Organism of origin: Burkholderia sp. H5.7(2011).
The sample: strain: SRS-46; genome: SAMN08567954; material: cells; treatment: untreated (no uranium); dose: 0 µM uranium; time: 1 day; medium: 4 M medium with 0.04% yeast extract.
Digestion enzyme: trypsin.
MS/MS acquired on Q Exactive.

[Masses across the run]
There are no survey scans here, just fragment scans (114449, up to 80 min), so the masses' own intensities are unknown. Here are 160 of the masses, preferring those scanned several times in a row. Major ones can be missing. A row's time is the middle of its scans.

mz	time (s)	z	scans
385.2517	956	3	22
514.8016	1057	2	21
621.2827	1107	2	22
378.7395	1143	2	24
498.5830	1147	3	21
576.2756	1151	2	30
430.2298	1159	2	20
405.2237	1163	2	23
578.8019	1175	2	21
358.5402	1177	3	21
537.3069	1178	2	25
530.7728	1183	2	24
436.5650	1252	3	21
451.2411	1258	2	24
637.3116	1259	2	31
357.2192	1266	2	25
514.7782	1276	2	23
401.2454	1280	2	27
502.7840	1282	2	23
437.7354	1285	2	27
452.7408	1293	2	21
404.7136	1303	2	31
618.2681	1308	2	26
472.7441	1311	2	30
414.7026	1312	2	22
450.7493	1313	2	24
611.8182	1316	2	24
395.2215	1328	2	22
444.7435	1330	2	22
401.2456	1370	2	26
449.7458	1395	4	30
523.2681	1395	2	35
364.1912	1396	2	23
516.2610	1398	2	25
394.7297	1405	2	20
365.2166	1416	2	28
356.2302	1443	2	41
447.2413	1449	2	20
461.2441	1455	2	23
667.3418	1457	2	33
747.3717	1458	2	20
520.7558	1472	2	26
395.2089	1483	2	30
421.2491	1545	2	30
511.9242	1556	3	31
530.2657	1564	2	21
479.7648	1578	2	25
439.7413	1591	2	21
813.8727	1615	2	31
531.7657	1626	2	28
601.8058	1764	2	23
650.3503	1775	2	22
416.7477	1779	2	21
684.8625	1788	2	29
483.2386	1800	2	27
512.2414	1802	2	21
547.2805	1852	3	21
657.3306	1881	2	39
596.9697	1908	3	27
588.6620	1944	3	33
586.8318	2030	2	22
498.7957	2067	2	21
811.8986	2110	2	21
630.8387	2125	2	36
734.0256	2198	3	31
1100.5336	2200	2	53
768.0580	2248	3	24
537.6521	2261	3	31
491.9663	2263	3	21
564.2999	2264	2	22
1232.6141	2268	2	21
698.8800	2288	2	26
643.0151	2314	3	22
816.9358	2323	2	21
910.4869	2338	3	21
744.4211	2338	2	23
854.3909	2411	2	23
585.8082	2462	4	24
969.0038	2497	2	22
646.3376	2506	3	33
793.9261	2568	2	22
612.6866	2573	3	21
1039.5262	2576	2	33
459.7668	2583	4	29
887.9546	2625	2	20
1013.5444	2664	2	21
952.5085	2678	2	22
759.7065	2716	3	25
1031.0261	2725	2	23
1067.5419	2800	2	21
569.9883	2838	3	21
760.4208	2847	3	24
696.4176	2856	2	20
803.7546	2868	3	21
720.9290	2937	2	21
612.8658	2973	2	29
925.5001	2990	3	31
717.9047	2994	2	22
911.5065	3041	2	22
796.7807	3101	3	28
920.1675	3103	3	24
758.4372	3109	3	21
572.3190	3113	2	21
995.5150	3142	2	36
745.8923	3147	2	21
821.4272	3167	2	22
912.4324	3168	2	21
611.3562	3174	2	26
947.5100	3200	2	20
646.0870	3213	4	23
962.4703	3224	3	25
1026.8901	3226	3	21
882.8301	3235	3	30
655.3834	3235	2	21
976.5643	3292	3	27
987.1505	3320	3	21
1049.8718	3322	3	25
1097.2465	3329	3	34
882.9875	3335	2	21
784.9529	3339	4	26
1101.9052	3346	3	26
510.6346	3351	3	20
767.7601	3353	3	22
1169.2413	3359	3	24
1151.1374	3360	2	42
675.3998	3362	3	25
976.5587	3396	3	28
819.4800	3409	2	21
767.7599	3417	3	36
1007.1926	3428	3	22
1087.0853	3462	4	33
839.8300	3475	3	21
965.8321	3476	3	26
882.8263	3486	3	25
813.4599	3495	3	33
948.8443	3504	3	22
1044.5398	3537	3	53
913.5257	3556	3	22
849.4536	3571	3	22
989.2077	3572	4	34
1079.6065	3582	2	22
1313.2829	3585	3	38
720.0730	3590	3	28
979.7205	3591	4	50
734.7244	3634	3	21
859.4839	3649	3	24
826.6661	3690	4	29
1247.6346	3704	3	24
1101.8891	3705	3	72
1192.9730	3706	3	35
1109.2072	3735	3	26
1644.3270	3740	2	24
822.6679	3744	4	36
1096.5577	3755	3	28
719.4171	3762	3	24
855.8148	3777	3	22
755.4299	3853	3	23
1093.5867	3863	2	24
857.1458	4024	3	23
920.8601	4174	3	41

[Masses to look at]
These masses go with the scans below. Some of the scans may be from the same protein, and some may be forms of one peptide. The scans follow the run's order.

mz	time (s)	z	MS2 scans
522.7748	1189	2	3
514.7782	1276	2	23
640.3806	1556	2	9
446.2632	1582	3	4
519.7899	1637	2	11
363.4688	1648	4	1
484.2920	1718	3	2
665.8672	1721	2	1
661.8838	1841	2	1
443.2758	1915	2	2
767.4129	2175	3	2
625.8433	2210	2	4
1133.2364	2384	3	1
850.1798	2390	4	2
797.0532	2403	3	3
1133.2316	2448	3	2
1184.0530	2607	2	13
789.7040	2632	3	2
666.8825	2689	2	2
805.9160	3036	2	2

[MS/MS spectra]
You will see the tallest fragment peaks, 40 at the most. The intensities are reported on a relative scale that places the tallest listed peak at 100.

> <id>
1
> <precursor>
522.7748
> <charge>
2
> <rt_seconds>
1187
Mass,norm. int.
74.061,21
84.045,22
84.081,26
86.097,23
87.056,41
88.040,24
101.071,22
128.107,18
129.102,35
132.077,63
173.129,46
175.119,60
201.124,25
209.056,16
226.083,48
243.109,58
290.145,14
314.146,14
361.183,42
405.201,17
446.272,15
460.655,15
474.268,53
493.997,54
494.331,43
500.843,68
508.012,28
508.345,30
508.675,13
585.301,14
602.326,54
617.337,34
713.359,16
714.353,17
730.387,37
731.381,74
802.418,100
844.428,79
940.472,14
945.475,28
Peptide: VTNQQLADR
How sure: very strong
Assignments: Imm-T (74.061); Imm-Q-NH3 (84.045); Imm-L/I (86.097); Imm-N (87.056); Imm-D (88.040); Imm-Q (101.071); a2 (173.129); y1 (175.119); b2 (201.124); y2 (290.145); y3 (361.183); y4 (474.268); y5-NH3 (585.301); y5 (602.326); y6-NH3 (713.359); y6 (730.387); y7 (844.428); y8 (945.475)

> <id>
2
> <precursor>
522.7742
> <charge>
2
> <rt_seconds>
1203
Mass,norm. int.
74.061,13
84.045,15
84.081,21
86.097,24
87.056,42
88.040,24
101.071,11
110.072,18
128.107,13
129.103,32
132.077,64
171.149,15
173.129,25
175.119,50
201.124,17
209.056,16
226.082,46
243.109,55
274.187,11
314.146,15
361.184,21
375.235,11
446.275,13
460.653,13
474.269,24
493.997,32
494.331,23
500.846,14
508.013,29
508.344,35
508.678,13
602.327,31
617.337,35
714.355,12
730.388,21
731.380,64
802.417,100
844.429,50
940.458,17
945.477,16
The same precursor as scan 1 and at about the same time. Recurring here: scan 1's b2, y1, y3, y4, y5, y6, y7 and y8.
Peptide: VTNQQLADR
How sure: very strong
Assignments: Imm-T (74.061); Imm-Q-NH3 (84.045); Imm-L/I (86.097); Imm-N (87.056); Imm-D (88.040); Imm-Q (101.071); a2 (173.129); y1 (175.119); b2 (201.124); y3 (361.184); y4 (474.269); y5 (602.327); y6 (730.388); y7 (844.429); y8 (945.477)

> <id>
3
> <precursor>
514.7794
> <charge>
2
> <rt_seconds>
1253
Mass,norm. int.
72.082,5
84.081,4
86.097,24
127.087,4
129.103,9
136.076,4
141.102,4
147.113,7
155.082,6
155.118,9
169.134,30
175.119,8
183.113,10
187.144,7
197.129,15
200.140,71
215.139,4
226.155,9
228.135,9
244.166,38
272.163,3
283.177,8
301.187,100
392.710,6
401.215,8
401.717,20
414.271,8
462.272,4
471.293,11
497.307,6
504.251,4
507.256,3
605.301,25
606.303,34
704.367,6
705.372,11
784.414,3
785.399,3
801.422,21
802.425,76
Peptide: NIPVTSQNR
How sure: very strong
Assignments: Imm-V (72.082); Imm-L/I (86.097); y1 (175.119); a2 (200.140); b2 (228.135); y7++ (401.215); y4 (504.251); y5 (605.301); y6 (704.367); y7 (801.422)

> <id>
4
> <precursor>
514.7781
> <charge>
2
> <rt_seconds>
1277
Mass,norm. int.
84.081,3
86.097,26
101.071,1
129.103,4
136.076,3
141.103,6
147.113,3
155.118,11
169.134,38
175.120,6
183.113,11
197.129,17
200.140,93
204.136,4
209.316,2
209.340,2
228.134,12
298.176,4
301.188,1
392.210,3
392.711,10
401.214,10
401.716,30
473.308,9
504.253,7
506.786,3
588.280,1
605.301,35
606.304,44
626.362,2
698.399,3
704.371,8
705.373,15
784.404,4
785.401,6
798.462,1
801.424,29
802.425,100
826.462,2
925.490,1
The same precursor as scan 3 and at about the same time. Shared peaks include scan 3's b2, y1, y4, y5, y6, y7 and y7++.
Peptide: NIPVTSQNR
How sure: very strong
Assignments: Imm-L/I (86.097); Imm-Q (101.071); PV-CO internal (169.134); y1 (175.120); PV internal (197.129); a2 (200.140); b2 (228.134); PVT internal (298.176); y7-H2O++ (392.210); y7++ (401.214); y4 (504.253); y5-NH3 (588.280); y5 (605.301); y6 (704.371); y7-NH3 (784.404); y7 (801.424)

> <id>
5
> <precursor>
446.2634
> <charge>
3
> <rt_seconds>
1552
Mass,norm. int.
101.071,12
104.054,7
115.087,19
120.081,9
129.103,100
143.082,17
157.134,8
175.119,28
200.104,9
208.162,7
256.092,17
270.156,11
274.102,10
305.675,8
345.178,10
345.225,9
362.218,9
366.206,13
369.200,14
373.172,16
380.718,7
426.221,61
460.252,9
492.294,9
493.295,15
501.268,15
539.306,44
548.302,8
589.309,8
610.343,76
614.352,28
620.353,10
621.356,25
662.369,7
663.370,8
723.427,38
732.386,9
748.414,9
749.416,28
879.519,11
Peptide: IKDTGVIALGH[Carbamidomethyl]R
How sure: strong
Assignments: y1 (175.119); DTG-H2O internal (256.092); y4++ (270.156); DTG internal (274.102); y5++ (305.675); KDT internal (345.178); y6++ (362.218); y2 (369.200); DTGV internal (373.172); y3 (426.221); y4 (539.306); y10++ (548.302); y5 (610.343); b6 (614.352); y6 (723.427); y8 (879.519)

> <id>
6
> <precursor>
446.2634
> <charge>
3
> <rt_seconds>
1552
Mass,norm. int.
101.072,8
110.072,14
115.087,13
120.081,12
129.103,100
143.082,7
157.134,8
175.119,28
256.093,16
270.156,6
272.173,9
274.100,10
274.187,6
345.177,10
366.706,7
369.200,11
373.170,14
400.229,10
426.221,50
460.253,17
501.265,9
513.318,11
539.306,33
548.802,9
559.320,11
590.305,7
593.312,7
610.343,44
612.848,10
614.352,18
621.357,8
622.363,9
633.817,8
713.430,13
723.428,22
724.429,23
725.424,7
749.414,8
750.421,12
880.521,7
The same precursor as scan 5 and at about the same time. The peaks in common include scan 5's b6, y1, y2, y3, y4, y4++, y5 and y6.
Peptide: IKDTGVIALGH[Carbamidomethyl]R
How sure: strong
Assignments: Imm-H (110.072); y1 (175.119); y4++ (270.156); KDT internal (345.177); y2 (369.200); DTGV internal (373.170); y3 (426.221); y4 (539.306); y5-NH3 (593.312); y5 (610.343); b6 (614.352); y6 (723.428)

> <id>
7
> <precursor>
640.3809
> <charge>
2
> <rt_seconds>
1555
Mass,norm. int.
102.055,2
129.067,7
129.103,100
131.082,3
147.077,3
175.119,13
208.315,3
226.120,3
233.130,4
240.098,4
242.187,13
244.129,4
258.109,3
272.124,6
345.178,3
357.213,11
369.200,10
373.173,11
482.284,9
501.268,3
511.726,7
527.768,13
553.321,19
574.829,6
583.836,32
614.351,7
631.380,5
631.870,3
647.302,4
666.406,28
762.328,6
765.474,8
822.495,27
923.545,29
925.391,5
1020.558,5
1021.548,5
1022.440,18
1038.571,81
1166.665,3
Relative to scan 5, the neutral mass is about 57.02 Da lighter. The peaks in common include that scan's b6 and y1. Moved by the same mass: scan 5's y3 to 369.200, y4 to 482.284, y5 to 553.321, y6 to 666.406, y8 to 822.495.
Peptide: IKDTGVIALGHR
How sure: very strong
Assignments: y1 (175.119); b2 (242.187); KD internal (244.129); KDT internal (345.178); b3 (357.213); y3 (369.200); DTGV internal (373.173); y4 (482.284); y5 (553.321); y11-H2O++ (574.829); y11++ (583.836); b6 (614.351); prec-NH3++ (631.870); y6 (666.406); y7 (765.474); y8 (822.495); y9 (923.545); y10-H2O (1020.558); y10-NH3 (1021.548); y10 (1038.571); y11 (1166.665)

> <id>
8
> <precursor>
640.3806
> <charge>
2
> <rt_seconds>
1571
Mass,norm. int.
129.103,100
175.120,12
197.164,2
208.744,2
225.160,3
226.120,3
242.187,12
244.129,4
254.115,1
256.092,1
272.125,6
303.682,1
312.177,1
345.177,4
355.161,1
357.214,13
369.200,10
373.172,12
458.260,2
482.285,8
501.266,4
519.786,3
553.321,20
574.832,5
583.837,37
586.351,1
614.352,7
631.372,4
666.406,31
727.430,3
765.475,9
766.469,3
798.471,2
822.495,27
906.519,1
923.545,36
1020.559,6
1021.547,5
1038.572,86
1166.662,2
Same precursor as scan 7 and at about the same time. Shared peaks include scan 7's y5, y6, y7, y8, y9, y10, y11 and y11++.
Peptide: IKDTGVIALGHR
How sure: very strong
Assignments: y1 (175.120); b2-NH3 (225.160); b2 (242.187); KD internal (244.129); y2 (312.177); KDT internal (345.177); b3 (357.214); y3 (369.200); DTGV internal (373.172); b4 (458.260); y4 (482.285); y10++ (519.786); y5 (553.321); y11-H2O++ (574.832); y11++ (583.837); b6 (614.352); prec-H2O++ (631.372); y6 (666.406); b7 (727.430); y7 (765.475); b8 (798.471); y8 (822.495); y9-NH3 (906.519); y9 (923.545); y10-H2O (1020.559); y10-NH3 (1021.547); y10 (1038.572); y11 (1166.662)

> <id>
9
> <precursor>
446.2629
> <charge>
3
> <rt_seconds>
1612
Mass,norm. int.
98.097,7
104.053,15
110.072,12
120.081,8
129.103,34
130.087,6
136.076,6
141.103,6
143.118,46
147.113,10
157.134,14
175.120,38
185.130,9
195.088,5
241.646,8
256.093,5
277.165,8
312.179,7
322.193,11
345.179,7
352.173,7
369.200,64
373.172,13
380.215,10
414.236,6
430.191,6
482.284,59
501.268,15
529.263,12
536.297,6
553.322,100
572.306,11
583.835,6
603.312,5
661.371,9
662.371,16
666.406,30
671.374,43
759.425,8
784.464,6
Against scan 7, this peptide measures about 57.02 Da heavier. Recurring here: scan 7's y1, y3, y4, y5, y6 and y11++. Moved by the same mass: that scan's b3 to 414.236, b6 to 671.374.
Peptide: [Carbamidomethyl]-IKDTGVIALGHR
How sure: moderate
Also possible: IKD[Carbamidomethyl]TGVIALGHR [very weak]
Assignments under the best match: Imm-H (110.072); b2-H2O++ (141.103); a1 (143.118); IA-CO internal (157.134); y1 (175.120); IA internal (185.130); GH internal (195.088); y4++ (241.646); y5++ (277.165); y2 (312.179); KDT internal (345.179); y3-NH3 (352.173); y3 (369.200); DTGV internal (373.172); b3 (414.236); y4 (482.284); y5-NH3 (536.297); y5 (553.322); b5 (572.306); y11++ (583.835); y6 (666.406); b6 (671.374); b7 (784.464)

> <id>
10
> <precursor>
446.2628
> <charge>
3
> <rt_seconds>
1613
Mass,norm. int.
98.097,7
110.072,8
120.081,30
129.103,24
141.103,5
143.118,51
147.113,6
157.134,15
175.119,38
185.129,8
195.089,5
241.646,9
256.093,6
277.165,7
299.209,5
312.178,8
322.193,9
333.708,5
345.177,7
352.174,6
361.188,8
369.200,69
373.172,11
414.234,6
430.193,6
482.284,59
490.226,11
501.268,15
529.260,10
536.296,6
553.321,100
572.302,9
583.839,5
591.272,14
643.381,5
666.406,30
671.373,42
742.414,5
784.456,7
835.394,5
Relative to scan 7, this peptide measures about 57.02 Da heavier. The peaks in common include that scan's y1, y3, y4, y5, y6 and y11++. Shifted by that mass: scan 7's b2 to 299.209, b3 to 414.234, b6 to 671.373.
Peptide: [Carbamidomethyl]-IKDTGVIALGHR
How sure: strong
Assignments: Imm-H (110.072); b2-H2O++ (141.103); a1 (143.118); IA-CO internal (157.134); y1 (175.119); IA internal (185.129); GH internal (195.089); y4++ (241.646); y5++ (277.165); b2 (299.209); y2 (312.178); y6++ (333.708); KDT internal (345.177); y3-NH3 (352.174); y3 (369.200); DTGV internal (373.172); b3 (414.234); y4 (482.284); y5-NH3 (536.296); y5 (553.321); b5 (572.302); y11++ (583.839); a6 (643.381); y6 (666.406); b6 (671.373); b7 (784.456)

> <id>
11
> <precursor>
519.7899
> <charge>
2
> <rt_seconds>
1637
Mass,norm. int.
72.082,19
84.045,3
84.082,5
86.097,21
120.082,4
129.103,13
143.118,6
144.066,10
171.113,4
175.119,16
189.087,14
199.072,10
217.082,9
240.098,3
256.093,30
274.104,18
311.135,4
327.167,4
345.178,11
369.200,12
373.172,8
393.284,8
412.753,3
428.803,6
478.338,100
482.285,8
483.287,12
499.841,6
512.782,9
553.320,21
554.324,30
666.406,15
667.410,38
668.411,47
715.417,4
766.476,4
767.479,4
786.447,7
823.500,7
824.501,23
Against scan 8, the neutral mass is about 241.18 Da lighter. The peaks in common include scan 8's y1, y3, y4, y5 and y6. Moved by the same mass: that scan's b4 to 217.082 (b2 here), b6 to 373.172 (b4 here).
Peptide: DTGVIALGHR
How sure: very strong
Assignments: Imm-V (72.082); Imm-L/I (86.097); y1 (175.119); a2 (189.087); b2-H2O (199.072); b2 (217.082); b3-H2O (256.093); b3 (274.104); a4 (345.178); y3 (369.200); b4 (373.172); y4 (482.285); y5 (553.320); y6 (666.406)

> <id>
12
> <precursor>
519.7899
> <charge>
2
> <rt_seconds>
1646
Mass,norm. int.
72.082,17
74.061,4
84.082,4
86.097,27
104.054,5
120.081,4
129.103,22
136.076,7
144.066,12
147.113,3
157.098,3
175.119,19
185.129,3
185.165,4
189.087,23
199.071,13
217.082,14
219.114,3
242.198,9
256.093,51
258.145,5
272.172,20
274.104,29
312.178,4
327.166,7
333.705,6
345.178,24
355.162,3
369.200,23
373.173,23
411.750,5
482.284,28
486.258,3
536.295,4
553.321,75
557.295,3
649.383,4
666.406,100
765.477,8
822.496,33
The same precursor as scan 11 and at about the same time. The peaks in common include scan 11's b2, b3, b4, y1, y3, y4, y5 and y6.
Peptide: DTGVIALGHR
How sure: very strong
Assignments: Imm-V (72.082); Imm-T (74.061); Imm-L/I (86.097); GV-CO internal (129.103); GV internal (157.098); y1 (175.119); IA internal (185.129); a2 (189.087); b2-H2O (199.071); b2 (217.082); b3-H2O (256.093); TGV internal (258.145); b3 (274.104); y2 (312.178); y6++ (333.705); a4 (345.178); b4-H2O (355.162); y3 (369.200); b4 (373.173); y8++ (411.750); y4 (482.284); b5 (486.258); y5-NH3 (536.295); y5 (553.321); b6 (557.295); y6-NH3 (649.383); y6 (666.406); y7 (765.477); y8 (822.496)

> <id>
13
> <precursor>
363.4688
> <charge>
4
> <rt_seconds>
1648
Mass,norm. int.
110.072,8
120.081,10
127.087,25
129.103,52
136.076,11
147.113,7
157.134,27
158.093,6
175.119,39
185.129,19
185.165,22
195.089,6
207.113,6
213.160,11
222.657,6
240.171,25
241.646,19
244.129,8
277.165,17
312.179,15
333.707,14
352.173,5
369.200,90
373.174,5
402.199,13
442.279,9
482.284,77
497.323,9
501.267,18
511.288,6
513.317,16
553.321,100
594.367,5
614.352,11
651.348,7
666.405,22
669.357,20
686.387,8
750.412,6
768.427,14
Against scan 10, this peptide measures about 114.08 Da heavier. Shared peaks include scan 10's y2, y3, y4, y4++, y5, y5++, y6 and y6++. Moved by the same mass: that scan's b5 to 686.387 (b6 here).
Peptide: KIK[Carbamyl]DTGVIALGHR
How sure: moderate
Also possible: [Carbamyl]-KIKDTGVIALGHR [very weak]
Assignments under the best match: Imm-H (110.072); IA-CO internal (157.134); y1-NH3 (158.093); y1 (175.119); IA internal (185.129); VI-CO internal (185.165); GH internal (195.089); VI internal (213.160); y4++ (241.646); y5++ (277.165); y2 (312.179); y6++ (333.707); y3-NH3 (352.173); y3 (369.200); DTGV internal (373.174); y4 (482.284); IK[Carbamyl]DT internal (501.267); b4-NH3 (511.288); y5 (553.321); y6 (666.405); b6-NH3 (669.357); b6 (686.387); b7-NH3 (768.427)

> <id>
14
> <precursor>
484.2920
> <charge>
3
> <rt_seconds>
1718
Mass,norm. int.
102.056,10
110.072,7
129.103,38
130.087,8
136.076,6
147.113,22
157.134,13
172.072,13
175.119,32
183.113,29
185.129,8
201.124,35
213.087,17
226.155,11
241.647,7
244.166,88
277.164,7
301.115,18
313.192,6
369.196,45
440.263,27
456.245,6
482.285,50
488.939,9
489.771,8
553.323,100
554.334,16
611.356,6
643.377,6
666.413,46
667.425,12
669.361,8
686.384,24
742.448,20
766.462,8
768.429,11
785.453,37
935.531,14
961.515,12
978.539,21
Relative to scan 10, this peptide measures about 114.09 Da heavier. Shared peaks include scan 10's y1, y3, y4, y4++, y5 and y5++. Shifted by that mass: scan 10's b5 to 686.384 (b6 here), b6 to 785.453 (b7 here).
Peptide: KIK[Carbamyl]DTGVIALGHR
How sure: strong
Assignments: Imm-H (110.072); IA-CO internal (157.134); y1 (175.119); IA internal (185.129); y4++ (241.647); y5++ (277.164); y3 (369.196); y4 (482.285); y5 (553.323); b5-H2O (611.356); b6-NH3 (669.361); b6 (686.384); b7-NH3 (768.429); b7 (785.453)

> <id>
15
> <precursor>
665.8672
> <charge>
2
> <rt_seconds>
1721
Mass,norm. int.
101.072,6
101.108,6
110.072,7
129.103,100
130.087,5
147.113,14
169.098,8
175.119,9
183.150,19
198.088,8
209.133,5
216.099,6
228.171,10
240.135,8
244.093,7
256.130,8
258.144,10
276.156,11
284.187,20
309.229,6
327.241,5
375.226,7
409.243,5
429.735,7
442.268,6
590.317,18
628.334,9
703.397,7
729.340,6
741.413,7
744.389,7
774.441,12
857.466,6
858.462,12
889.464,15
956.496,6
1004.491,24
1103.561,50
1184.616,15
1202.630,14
Peptide: KVVDDAISQVEK
How sure: very strong
Assignments: Imm-Q (101.072); a1 (101.108); y1-H2O (129.103); y1-NH3 (130.087); y1 (147.113); SQ-H2O internal (198.088); SQ internal (216.099); b2 (228.171); y2-H2O (258.144); y2 (276.156); b3-H2O (309.229); b3 (327.241); y3 (375.226); b4 (442.268); y5 (590.317); b6 (628.334); y6 (703.397); b7 (741.413); y7 (774.441); y8 (889.464); b9 (956.496); y9 (1004.491); y10 (1103.561); b11 (1184.616); y11 (1202.630)

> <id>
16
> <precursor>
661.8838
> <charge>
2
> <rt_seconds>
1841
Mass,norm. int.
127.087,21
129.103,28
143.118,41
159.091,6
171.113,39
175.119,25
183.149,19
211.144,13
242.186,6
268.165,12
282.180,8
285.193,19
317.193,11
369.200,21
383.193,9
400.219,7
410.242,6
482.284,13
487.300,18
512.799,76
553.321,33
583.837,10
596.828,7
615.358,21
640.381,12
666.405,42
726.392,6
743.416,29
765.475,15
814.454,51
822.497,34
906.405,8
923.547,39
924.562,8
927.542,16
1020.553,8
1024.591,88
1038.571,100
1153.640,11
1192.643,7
Peptide: [Carbamyl]-IKDTGVIALGHR
How sure: weak
Also possible: IK[Carbamyl]DTGVIALGHR [weak]
Assignments under the best match: a1 (129.103); LG-CO internal (143.118); LG internal (171.113); y1 (175.119); b2-NH3 (268.165); b2 (285.193); y3 (369.200); b3-NH3 (383.193); b3 (400.219); y4 (482.284); y5 (553.321); y11++ (583.837); y6 (666.405); y7 (765.475); y8 (822.497); y9 (923.547); y10-H2O (1020.553); y10 (1038.571)

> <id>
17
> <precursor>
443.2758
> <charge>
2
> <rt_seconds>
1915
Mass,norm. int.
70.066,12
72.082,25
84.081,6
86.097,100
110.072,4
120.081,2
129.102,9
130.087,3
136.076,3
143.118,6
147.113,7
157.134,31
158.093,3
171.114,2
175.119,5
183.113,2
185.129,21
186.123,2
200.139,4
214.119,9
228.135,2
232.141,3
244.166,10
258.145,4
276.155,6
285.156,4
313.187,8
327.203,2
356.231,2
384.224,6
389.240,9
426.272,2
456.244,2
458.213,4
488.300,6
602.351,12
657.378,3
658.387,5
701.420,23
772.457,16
Peptide: LAVNVLEK
How sure: very strong
Assignments: Imm-V (72.082); Imm-K-NH3 (84.081); Imm-L/I (86.097); y1-H2O (129.102); y1-NH3 (130.087); AV-CO internal (143.118); y1 (147.113); a2 (157.134); AV internal (171.114); b2 (185.129); VN-CO internal (186.123); VN internal (214.119); y2-H2O (258.145); y2 (276.155); AVN internal (285.156); VNV internal (313.187); NVL internal (327.203); AVNV internal (384.224); y3 (389.240); VNVL internal (426.272); NVLE internal (456.244); y5 (602.351); y6 (701.420); y7 (772.457)

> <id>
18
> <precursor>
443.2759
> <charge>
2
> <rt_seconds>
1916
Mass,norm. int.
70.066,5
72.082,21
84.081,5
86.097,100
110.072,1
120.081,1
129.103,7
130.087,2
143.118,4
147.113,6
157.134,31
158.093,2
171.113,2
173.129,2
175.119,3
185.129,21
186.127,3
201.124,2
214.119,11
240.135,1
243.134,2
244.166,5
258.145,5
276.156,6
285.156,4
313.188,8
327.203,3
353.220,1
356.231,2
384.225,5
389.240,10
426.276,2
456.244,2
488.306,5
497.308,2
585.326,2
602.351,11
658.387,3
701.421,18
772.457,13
Same precursor as scan 17 and at about the same time. Shared peaks include scan 17's b2, y1, y2, y3, y5, y6 and y7.
Peptide: LAVNVLEK
How sure: very strong
Assignments: Imm-V (72.082); Imm-K-NH3 (84.081); Imm-L/I (86.097); y1-H2O (129.103); y1-NH3 (130.087); AV-CO internal (143.118); y1 (147.113); a2 (157.134); AV internal (171.113); b2 (185.129); VN internal (214.119); LE internal (243.134); y2-H2O (258.145); y2 (276.156); AVN internal (285.156); VNV internal (313.188); NVL internal (327.203); AVNV internal (384.225); y3 (389.240); NVLE internal (456.244); y4 (488.306); b5 (497.308); y5-NH3 (585.326); y5 (602.351); y6 (701.421); y7 (772.457)

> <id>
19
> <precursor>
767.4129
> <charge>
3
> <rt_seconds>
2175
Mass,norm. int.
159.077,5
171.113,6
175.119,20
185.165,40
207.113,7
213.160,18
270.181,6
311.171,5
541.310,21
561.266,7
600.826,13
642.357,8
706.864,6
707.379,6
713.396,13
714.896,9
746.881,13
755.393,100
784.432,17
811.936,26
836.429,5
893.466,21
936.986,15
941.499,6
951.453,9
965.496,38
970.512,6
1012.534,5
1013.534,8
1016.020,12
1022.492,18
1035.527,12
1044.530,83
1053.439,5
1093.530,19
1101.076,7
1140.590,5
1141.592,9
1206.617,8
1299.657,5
Peptide: none found

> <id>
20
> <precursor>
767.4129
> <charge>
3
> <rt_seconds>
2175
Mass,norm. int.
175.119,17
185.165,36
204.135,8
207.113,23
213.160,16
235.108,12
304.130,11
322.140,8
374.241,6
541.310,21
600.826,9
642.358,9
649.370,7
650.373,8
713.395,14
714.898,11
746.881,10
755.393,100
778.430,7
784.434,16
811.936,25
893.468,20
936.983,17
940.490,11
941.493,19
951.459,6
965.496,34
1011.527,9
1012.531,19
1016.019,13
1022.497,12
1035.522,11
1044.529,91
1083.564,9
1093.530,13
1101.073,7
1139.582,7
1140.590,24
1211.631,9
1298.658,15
Peptide: unassigned

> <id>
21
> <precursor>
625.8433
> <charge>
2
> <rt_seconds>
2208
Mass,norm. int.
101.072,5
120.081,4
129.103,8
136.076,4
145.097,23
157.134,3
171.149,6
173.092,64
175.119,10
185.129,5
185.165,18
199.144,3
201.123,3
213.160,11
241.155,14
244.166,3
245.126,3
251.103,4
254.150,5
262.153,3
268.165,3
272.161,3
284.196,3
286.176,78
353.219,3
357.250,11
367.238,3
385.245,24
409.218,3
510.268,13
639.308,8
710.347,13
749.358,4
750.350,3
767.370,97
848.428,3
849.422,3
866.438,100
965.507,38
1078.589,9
Peptide: TALVVGAETFSR
How sure: very strong
Assignments: Imm-F (120.081); a2 (145.097); AL-CO internal (157.134); VV-CO internal (171.149); b2 (173.092); y1 (175.119); AL internal (185.129); LV-CO internal (185.165); VV internal (199.144); LV internal (213.160); y2-NH3 (245.126); y2 (262.153); b3-H2O (268.165); ALV internal (284.196); b3 (286.176); a4 (357.250); b4-H2O (367.238); b4 (385.245); y3 (409.218); y4 (510.268); y5 (639.308); y6 (710.347); y7-H2O (749.358); y7-NH3 (750.350); y7 (767.370); y8-H2O (848.428); y8 (866.438); y9 (965.507); y10 (1078.589)

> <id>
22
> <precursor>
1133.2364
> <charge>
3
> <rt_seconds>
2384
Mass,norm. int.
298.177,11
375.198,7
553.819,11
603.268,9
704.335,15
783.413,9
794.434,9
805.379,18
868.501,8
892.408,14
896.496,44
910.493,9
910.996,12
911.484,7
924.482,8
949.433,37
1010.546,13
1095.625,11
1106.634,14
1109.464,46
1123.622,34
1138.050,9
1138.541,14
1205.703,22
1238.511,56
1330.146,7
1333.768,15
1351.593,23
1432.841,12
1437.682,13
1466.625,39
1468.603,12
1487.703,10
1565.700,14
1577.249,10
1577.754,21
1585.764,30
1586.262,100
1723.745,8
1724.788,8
Peptide: NIPVTSQNRIPLVQNGTVDIEC[Carbamidomethyl]GSTTNNAER
How sure: very strong
Assignments: PVT internal (298.177); y3 (375.198); y6 (704.335); y7 (805.379); y8 (892.408); y9 (949.433); b9 (1010.546); a10 (1095.625); y10 (1109.464); b10 (1123.622); y21++ (1138.050); y21++ isotope (1138.541); y11 (1238.511); b12 (1333.768); y12 (1351.593); b13 (1432.841); y13 (1466.625); y27++ (1487.703); y14 (1565.700); y29-NH3++ (1577.249); y29-NH3++ isotope (1577.754); y29++ (1585.764); y29++ isotope (1586.262); y16 (1723.745)

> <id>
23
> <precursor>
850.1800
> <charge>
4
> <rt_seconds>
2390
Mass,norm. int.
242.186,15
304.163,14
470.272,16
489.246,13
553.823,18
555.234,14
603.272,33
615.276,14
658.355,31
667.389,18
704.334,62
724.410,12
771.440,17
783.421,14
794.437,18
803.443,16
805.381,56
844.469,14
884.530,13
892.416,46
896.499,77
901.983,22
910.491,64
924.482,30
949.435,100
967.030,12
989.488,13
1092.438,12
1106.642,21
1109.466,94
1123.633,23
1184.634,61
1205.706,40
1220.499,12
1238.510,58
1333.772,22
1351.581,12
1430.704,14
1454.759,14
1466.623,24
Same neutral mass as scan 22, at another charge and at about the same time. Shared peaks include scan 22's y6, y7, y8, y9, y10, y11, y12 and y13.
Peptide: NIPVTSQNRIPLVQNGTVDIEC[Carbamidomethyl]GSTTNNAER
How sure: strong
Assignments: y2 (304.163); y4 (489.246); y10++ (555.234); b12++ (667.389); y6 (704.334); y7 (805.381); y8 (892.416); y9 (949.435); y10-NH3 (1092.438); y10 (1109.466); b10 (1123.633); y11-H2O (1220.499); y11 (1238.510); b12 (1333.772); y12 (1351.581); y13 (1466.623)

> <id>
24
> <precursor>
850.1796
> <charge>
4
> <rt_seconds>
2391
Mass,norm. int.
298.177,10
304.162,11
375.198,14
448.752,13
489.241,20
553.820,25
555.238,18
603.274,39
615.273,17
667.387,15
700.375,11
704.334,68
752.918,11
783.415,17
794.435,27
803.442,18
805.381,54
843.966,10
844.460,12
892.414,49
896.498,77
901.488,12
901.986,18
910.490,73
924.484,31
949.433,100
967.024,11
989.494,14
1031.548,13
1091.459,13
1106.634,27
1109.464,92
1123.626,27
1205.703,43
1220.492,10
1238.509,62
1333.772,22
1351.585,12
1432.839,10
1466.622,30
Same precursor as scan 23 and at about the same time. Shared peaks include that scan's y7, y8, y9, y10, y10++, y11, y12 and y13.
Peptide: NIPVTSQNRIPLVQNGTVDIEC[Carbamidomethyl]GSTTNNAER
How sure: very strong
Assignments: PVT internal (298.177); y2 (304.162); y3 (375.198); y4 (489.241); y10++ (555.238); b12++ (667.387); y6 (704.334); y7 (805.381); y8 (892.414); y9 (949.433); y10-H2O (1091.459); y10 (1109.464); b10 (1123.626); y11-H2O (1220.492); y11 (1238.509); b12 (1333.772); y12 (1351.585); b13 (1432.839); y13 (1466.622)

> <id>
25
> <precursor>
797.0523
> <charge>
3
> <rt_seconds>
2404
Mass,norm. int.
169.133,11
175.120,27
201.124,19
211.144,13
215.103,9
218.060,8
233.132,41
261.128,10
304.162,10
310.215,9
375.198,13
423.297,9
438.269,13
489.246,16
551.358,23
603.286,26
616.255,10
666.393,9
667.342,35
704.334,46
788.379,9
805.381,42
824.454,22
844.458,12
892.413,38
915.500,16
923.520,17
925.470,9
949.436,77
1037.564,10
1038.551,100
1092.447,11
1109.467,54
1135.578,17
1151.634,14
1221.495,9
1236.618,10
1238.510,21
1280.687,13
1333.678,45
Relative to scan 22, this peptide measures about 1008.55 Da lighter. The peaks in common include that scan's y3, y6, y7, y8, y9, y10 and y11.
Peptide: IPLVQN[Deamidated]GTVDIEC[Carbamidomethyl]GSTTNNAER
How sure: strong
Assignments: y1 (175.120); TV internal (201.124); b2 (211.144); VD internal (215.103); C[Carbamidomethyl]G internal (218.060); y2 (304.162); PLV internal (310.215); y3 (375.198); b4 (423.297); PLVQ internal (438.269); y4 (489.246); b5 (551.358); y5 (603.286); y6 (704.334); y7 (805.381); b8 (824.454); y8 (892.413); b9 (923.520); y9 (949.436); b10 (1038.551); y10-NH3 (1092.447); y10 (1109.467); b11 (1151.634); y11-NH3 (1221.495); y11 (1238.510); b12 (1280.687)

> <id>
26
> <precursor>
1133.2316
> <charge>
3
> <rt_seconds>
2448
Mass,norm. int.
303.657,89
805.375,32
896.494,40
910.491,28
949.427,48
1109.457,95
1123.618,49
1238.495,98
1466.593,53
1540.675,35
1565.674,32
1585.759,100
Same precursor as scan 22. Recurring here: scan 22's b10, y7, y9, y10, y11, y13, y14 and y29++.
Peptide: NIPVTSQNRIPLVQNGTVDIEC[Carbamidomethyl]GSTTNNAER
How sure: strong
Assignments: y7 (805.375); y9 (949.427); y10 (1109.457); b10 (1123.618); y11 (1238.495); y13 (1466.593); y14 (1565.674); y29++ (1585.759)

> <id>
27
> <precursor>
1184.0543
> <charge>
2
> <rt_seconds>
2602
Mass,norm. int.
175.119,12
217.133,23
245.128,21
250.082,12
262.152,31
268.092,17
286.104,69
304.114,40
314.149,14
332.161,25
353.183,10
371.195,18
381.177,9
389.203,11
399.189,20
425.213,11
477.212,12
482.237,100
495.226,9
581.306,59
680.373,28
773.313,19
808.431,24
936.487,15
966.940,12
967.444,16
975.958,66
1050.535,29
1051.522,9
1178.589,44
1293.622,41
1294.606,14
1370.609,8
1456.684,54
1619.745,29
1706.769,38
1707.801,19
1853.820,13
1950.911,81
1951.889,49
Peptide: ESSIPFSYYDQNQQVVGYSR
How sure: very strong
Assignments: y1 (175.119); y2-NH3 (245.128); y2 (262.152); b3-H2O (286.104); b3 (304.114); PFS-H2O internal (314.149); PFS internal (332.161); b4-H2O (399.189); y3 (425.213); y4 (482.237); PFSY internal (495.226); y5 (581.306); y6 (680.373); PFSYYD internal (773.313); y7 (808.431); y8 (936.487); y16-H2O++ (966.940); y16-NH3++ (967.444); y16++ (975.958); y9 (1050.535); y10 (1178.589); y11 (1293.622); y12 (1456.684); y13 (1619.745); y14 (1706.769); y16 (1950.911)

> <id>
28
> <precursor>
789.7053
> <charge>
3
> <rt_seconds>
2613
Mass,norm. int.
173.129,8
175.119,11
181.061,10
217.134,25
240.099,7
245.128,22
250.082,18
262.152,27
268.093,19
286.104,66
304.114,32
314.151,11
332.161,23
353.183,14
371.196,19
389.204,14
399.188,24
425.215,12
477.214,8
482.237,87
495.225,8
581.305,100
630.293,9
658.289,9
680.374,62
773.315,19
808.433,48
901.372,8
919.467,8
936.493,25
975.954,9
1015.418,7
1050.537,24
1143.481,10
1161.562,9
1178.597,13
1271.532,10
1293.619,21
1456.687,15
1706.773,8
The same neutral mass as scan 27, in a different charge state and at about the same time. Recurring here: that scan's y7, y8, y9, y10, y11, y12, y14 and y16++.
Peptide: ESSIPFSYYDQNQQVVGYSR
How sure: very strong
Assignments: y1 (175.119); y2-NH3 (245.128); y2 (262.152); b3-H2O (286.104); b3 (304.114); PFS-H2O internal (314.151); PFS internal (332.161); b4-H2O (399.188); y3 (425.215); y4 (482.237); PFSY internal (495.225); y5 (581.305); PFSYY internal (658.289); y6 (680.374); PFSYYD internal (773.315); y7 (808.433); y8-NH3 (919.467); y8 (936.493); y16++ (975.954); y9 (1050.537); y10-NH3 (1161.562); y10 (1178.597); y11 (1293.619); y12 (1456.687); y14 (1706.773)

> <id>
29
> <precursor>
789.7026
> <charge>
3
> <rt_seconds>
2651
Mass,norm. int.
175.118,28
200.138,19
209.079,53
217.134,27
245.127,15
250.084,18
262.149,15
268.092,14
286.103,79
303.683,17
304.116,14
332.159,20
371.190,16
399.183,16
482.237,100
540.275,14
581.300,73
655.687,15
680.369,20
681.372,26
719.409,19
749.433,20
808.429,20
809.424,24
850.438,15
Same neutral mass as scan 27, in a different charge state. The peaks in common include scan 27's b3, y1, y2, y4, y5, y6 and y7.
Peptide: ESSIPFSYYDQNQQVVGYSR
How sure: strong
Assignments: y1 (175.118); y2-NH3 (245.127); y2 (262.149); b3-H2O (286.103); b3 (304.116); PFS internal (332.159); b4-H2O (399.183); y4 (482.237); y5 (581.300); y6 (680.369); y7 (808.429)

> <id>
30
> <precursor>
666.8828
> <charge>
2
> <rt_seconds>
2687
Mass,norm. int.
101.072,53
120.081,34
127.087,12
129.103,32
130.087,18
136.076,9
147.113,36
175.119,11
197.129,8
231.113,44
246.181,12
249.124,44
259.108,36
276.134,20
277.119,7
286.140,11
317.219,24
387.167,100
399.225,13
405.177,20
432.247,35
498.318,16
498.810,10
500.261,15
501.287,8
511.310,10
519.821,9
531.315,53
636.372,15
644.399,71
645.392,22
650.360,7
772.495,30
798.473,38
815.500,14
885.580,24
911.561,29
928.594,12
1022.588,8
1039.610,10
Peptide: EFQLK[Carbamidomethyl]VVDAVK
How sure: moderate
Assignments: Imm-Q (101.072); Imm-F (120.081); y1-H2O (129.103); y1-NH3 (130.087); y1 (147.113); y2 (246.181); a2 (249.124); b2-H2O (259.108); FQ internal (276.134); b2 (277.119); VDA internal (286.140); y3 (317.219); b3-H2O (387.167); b3 (405.177); y4 (432.247); b8-NH3++ (500.261); y9-H2O++ (519.821); y5 (531.315); y7-NH3 (798.473); y7 (815.500); y8-NH3 (911.561); y9-NH3 (1039.610)

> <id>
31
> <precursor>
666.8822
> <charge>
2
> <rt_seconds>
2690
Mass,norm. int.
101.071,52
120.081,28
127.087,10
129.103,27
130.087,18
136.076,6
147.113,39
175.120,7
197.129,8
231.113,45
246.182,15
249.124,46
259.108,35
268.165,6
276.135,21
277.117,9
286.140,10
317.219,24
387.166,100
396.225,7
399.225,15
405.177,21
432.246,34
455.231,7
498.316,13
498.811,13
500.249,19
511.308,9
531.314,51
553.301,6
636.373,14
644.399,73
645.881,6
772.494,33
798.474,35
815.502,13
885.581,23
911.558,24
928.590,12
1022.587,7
Peptide: EFQLK[Carbamidomethyl]VVDAVK
How sure: moderate
Assignments: Imm-Q (101.071); Imm-F (120.081); y1-H2O (129.103); y1-NH3 (130.087); y1 (147.113); y2 (246.182); a2 (249.124); b2-H2O (259.108); FQ internal (276.135); b2 (277.117); VDA internal (286.140); y3 (317.219); b3-H2O (387.166); b3 (405.177); y4 (432.246); b4-H2O (500.249); y5 (531.314); y7-NH3 (798.474); y7 (815.502); y8-NH3 (911.558); y8 (928.590)

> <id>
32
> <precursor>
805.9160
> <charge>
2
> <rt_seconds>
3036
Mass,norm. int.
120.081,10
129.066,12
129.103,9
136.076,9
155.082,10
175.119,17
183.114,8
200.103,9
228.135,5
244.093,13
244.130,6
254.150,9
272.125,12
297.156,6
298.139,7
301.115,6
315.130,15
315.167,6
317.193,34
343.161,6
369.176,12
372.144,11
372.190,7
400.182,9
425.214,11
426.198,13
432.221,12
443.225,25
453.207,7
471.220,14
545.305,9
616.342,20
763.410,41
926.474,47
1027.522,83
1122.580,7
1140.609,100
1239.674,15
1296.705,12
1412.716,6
Peptide: AGADGVLTYFALDAAR
How sure: very strong
Assignments: Imm-F (120.081); b2 (129.066); Imm-Y (136.076); y1 (175.119); b3 (200.103); GAD internal (244.093); DGV internal (272.125); GADG internal (301.115); b4 (315.130); y3 (317.193); ADGV internal (343.161); y4 (432.221); a6 (443.225); b6-H2O (453.207); b6 (471.220); y5 (545.305); y6 (616.342); y7 (763.410); y8 (926.474); y9 (1027.522); y10 (1140.609); y11 (1239.674); y12 (1296.705)

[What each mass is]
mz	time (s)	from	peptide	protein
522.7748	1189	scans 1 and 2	VTNQQLADR	fabH
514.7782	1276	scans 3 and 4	NIPVTSQNR	ABC transporter (A0A103QP50)
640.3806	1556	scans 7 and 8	IKDTGVIALGHR	ABC transporter (A0A103QP50)
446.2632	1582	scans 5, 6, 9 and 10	IKDTGVIALGH[Carbamidomethyl]R	ABC transporter (A0A103QP50)
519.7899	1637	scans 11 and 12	DTGVIALGHR	ABC transporter (A0A103QP50)
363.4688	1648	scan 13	KIK[Carbamyl]DTGVIALGHR (uncertain)	ABC transporter (A0A103QP50), if the peptide is right
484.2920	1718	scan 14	KIK[Carbamyl]DTGVIALGHR	ABC transporter (A0A103QP50)
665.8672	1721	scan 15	KVVDDAISQVEK	a variant or close relative of ABC transporter (A0A103QP50)
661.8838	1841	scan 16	[Carbamyl]-IKDTGVIALGHR (site uncertain)	ABC transporter (A0A103QP50)
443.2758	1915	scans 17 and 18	LAVNVLEK	fabH
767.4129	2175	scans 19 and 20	unknown	-
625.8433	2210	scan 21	TALVVGAETFSR	fabH
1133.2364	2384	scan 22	NIPVTSQNRIPLVQNGTVDIEC[Carbamidomethyl]GSTTNNAER	ABC transporter (A0A103QP50)
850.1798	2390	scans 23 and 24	NIPVTSQNRIPLVQNGTVDIEC[Carbamidomethyl]GSTTNNAER	ABC transporter (A0A103QP50)
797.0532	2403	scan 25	IPLVQN[Deamidated]GTVDIEC[Carbamidomethyl]GSTTNNAER	ABC transporter (A0A103QP50)
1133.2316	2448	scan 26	NIPVTSQNRIPLVQNGTVDIEC[Carbamidomethyl]GSTTNNAER	ABC transporter (A0A103QP50)
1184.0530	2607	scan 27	ESSIPFSYYDQNQQVVGYSR	a variant or close relative of ABC transporter (A0A103QP50)
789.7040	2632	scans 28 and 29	ESSIPFSYYDQNQQVVGYSR	a variant or close relative of ABC transporter (A0A103QP50)
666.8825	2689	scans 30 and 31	EFQLK[Carbamidomethyl]VVDAVK (uncertain)	ABC transporter (A0A103QP50), if the peptide is right
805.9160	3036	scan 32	AGADGVLTYFALDAAR	hemB

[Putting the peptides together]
- Scans 1, 2, 17, 18 and 21: 3 peptides of Beta-ketoacyl-[acyl-carrier-protein] synthase III (fabH, A0A102KYV3, Burkholderia ubonensis). These scans cover residues 22-30, 144-155 and 227-234 of its 329 residues.
- Scans 3, 4, 5, 6, 7, 8, 9, 10, 11, 12, 14, 15, 16, 22, 23, 24, 25, 26, 27, 28 and 29: 8 peptides of ABC transporter (WJ33_09160, A0A103QP50, Burkholderia ubonensis) or of its close relatives. Scans 13, 30 and 31 may belong here too.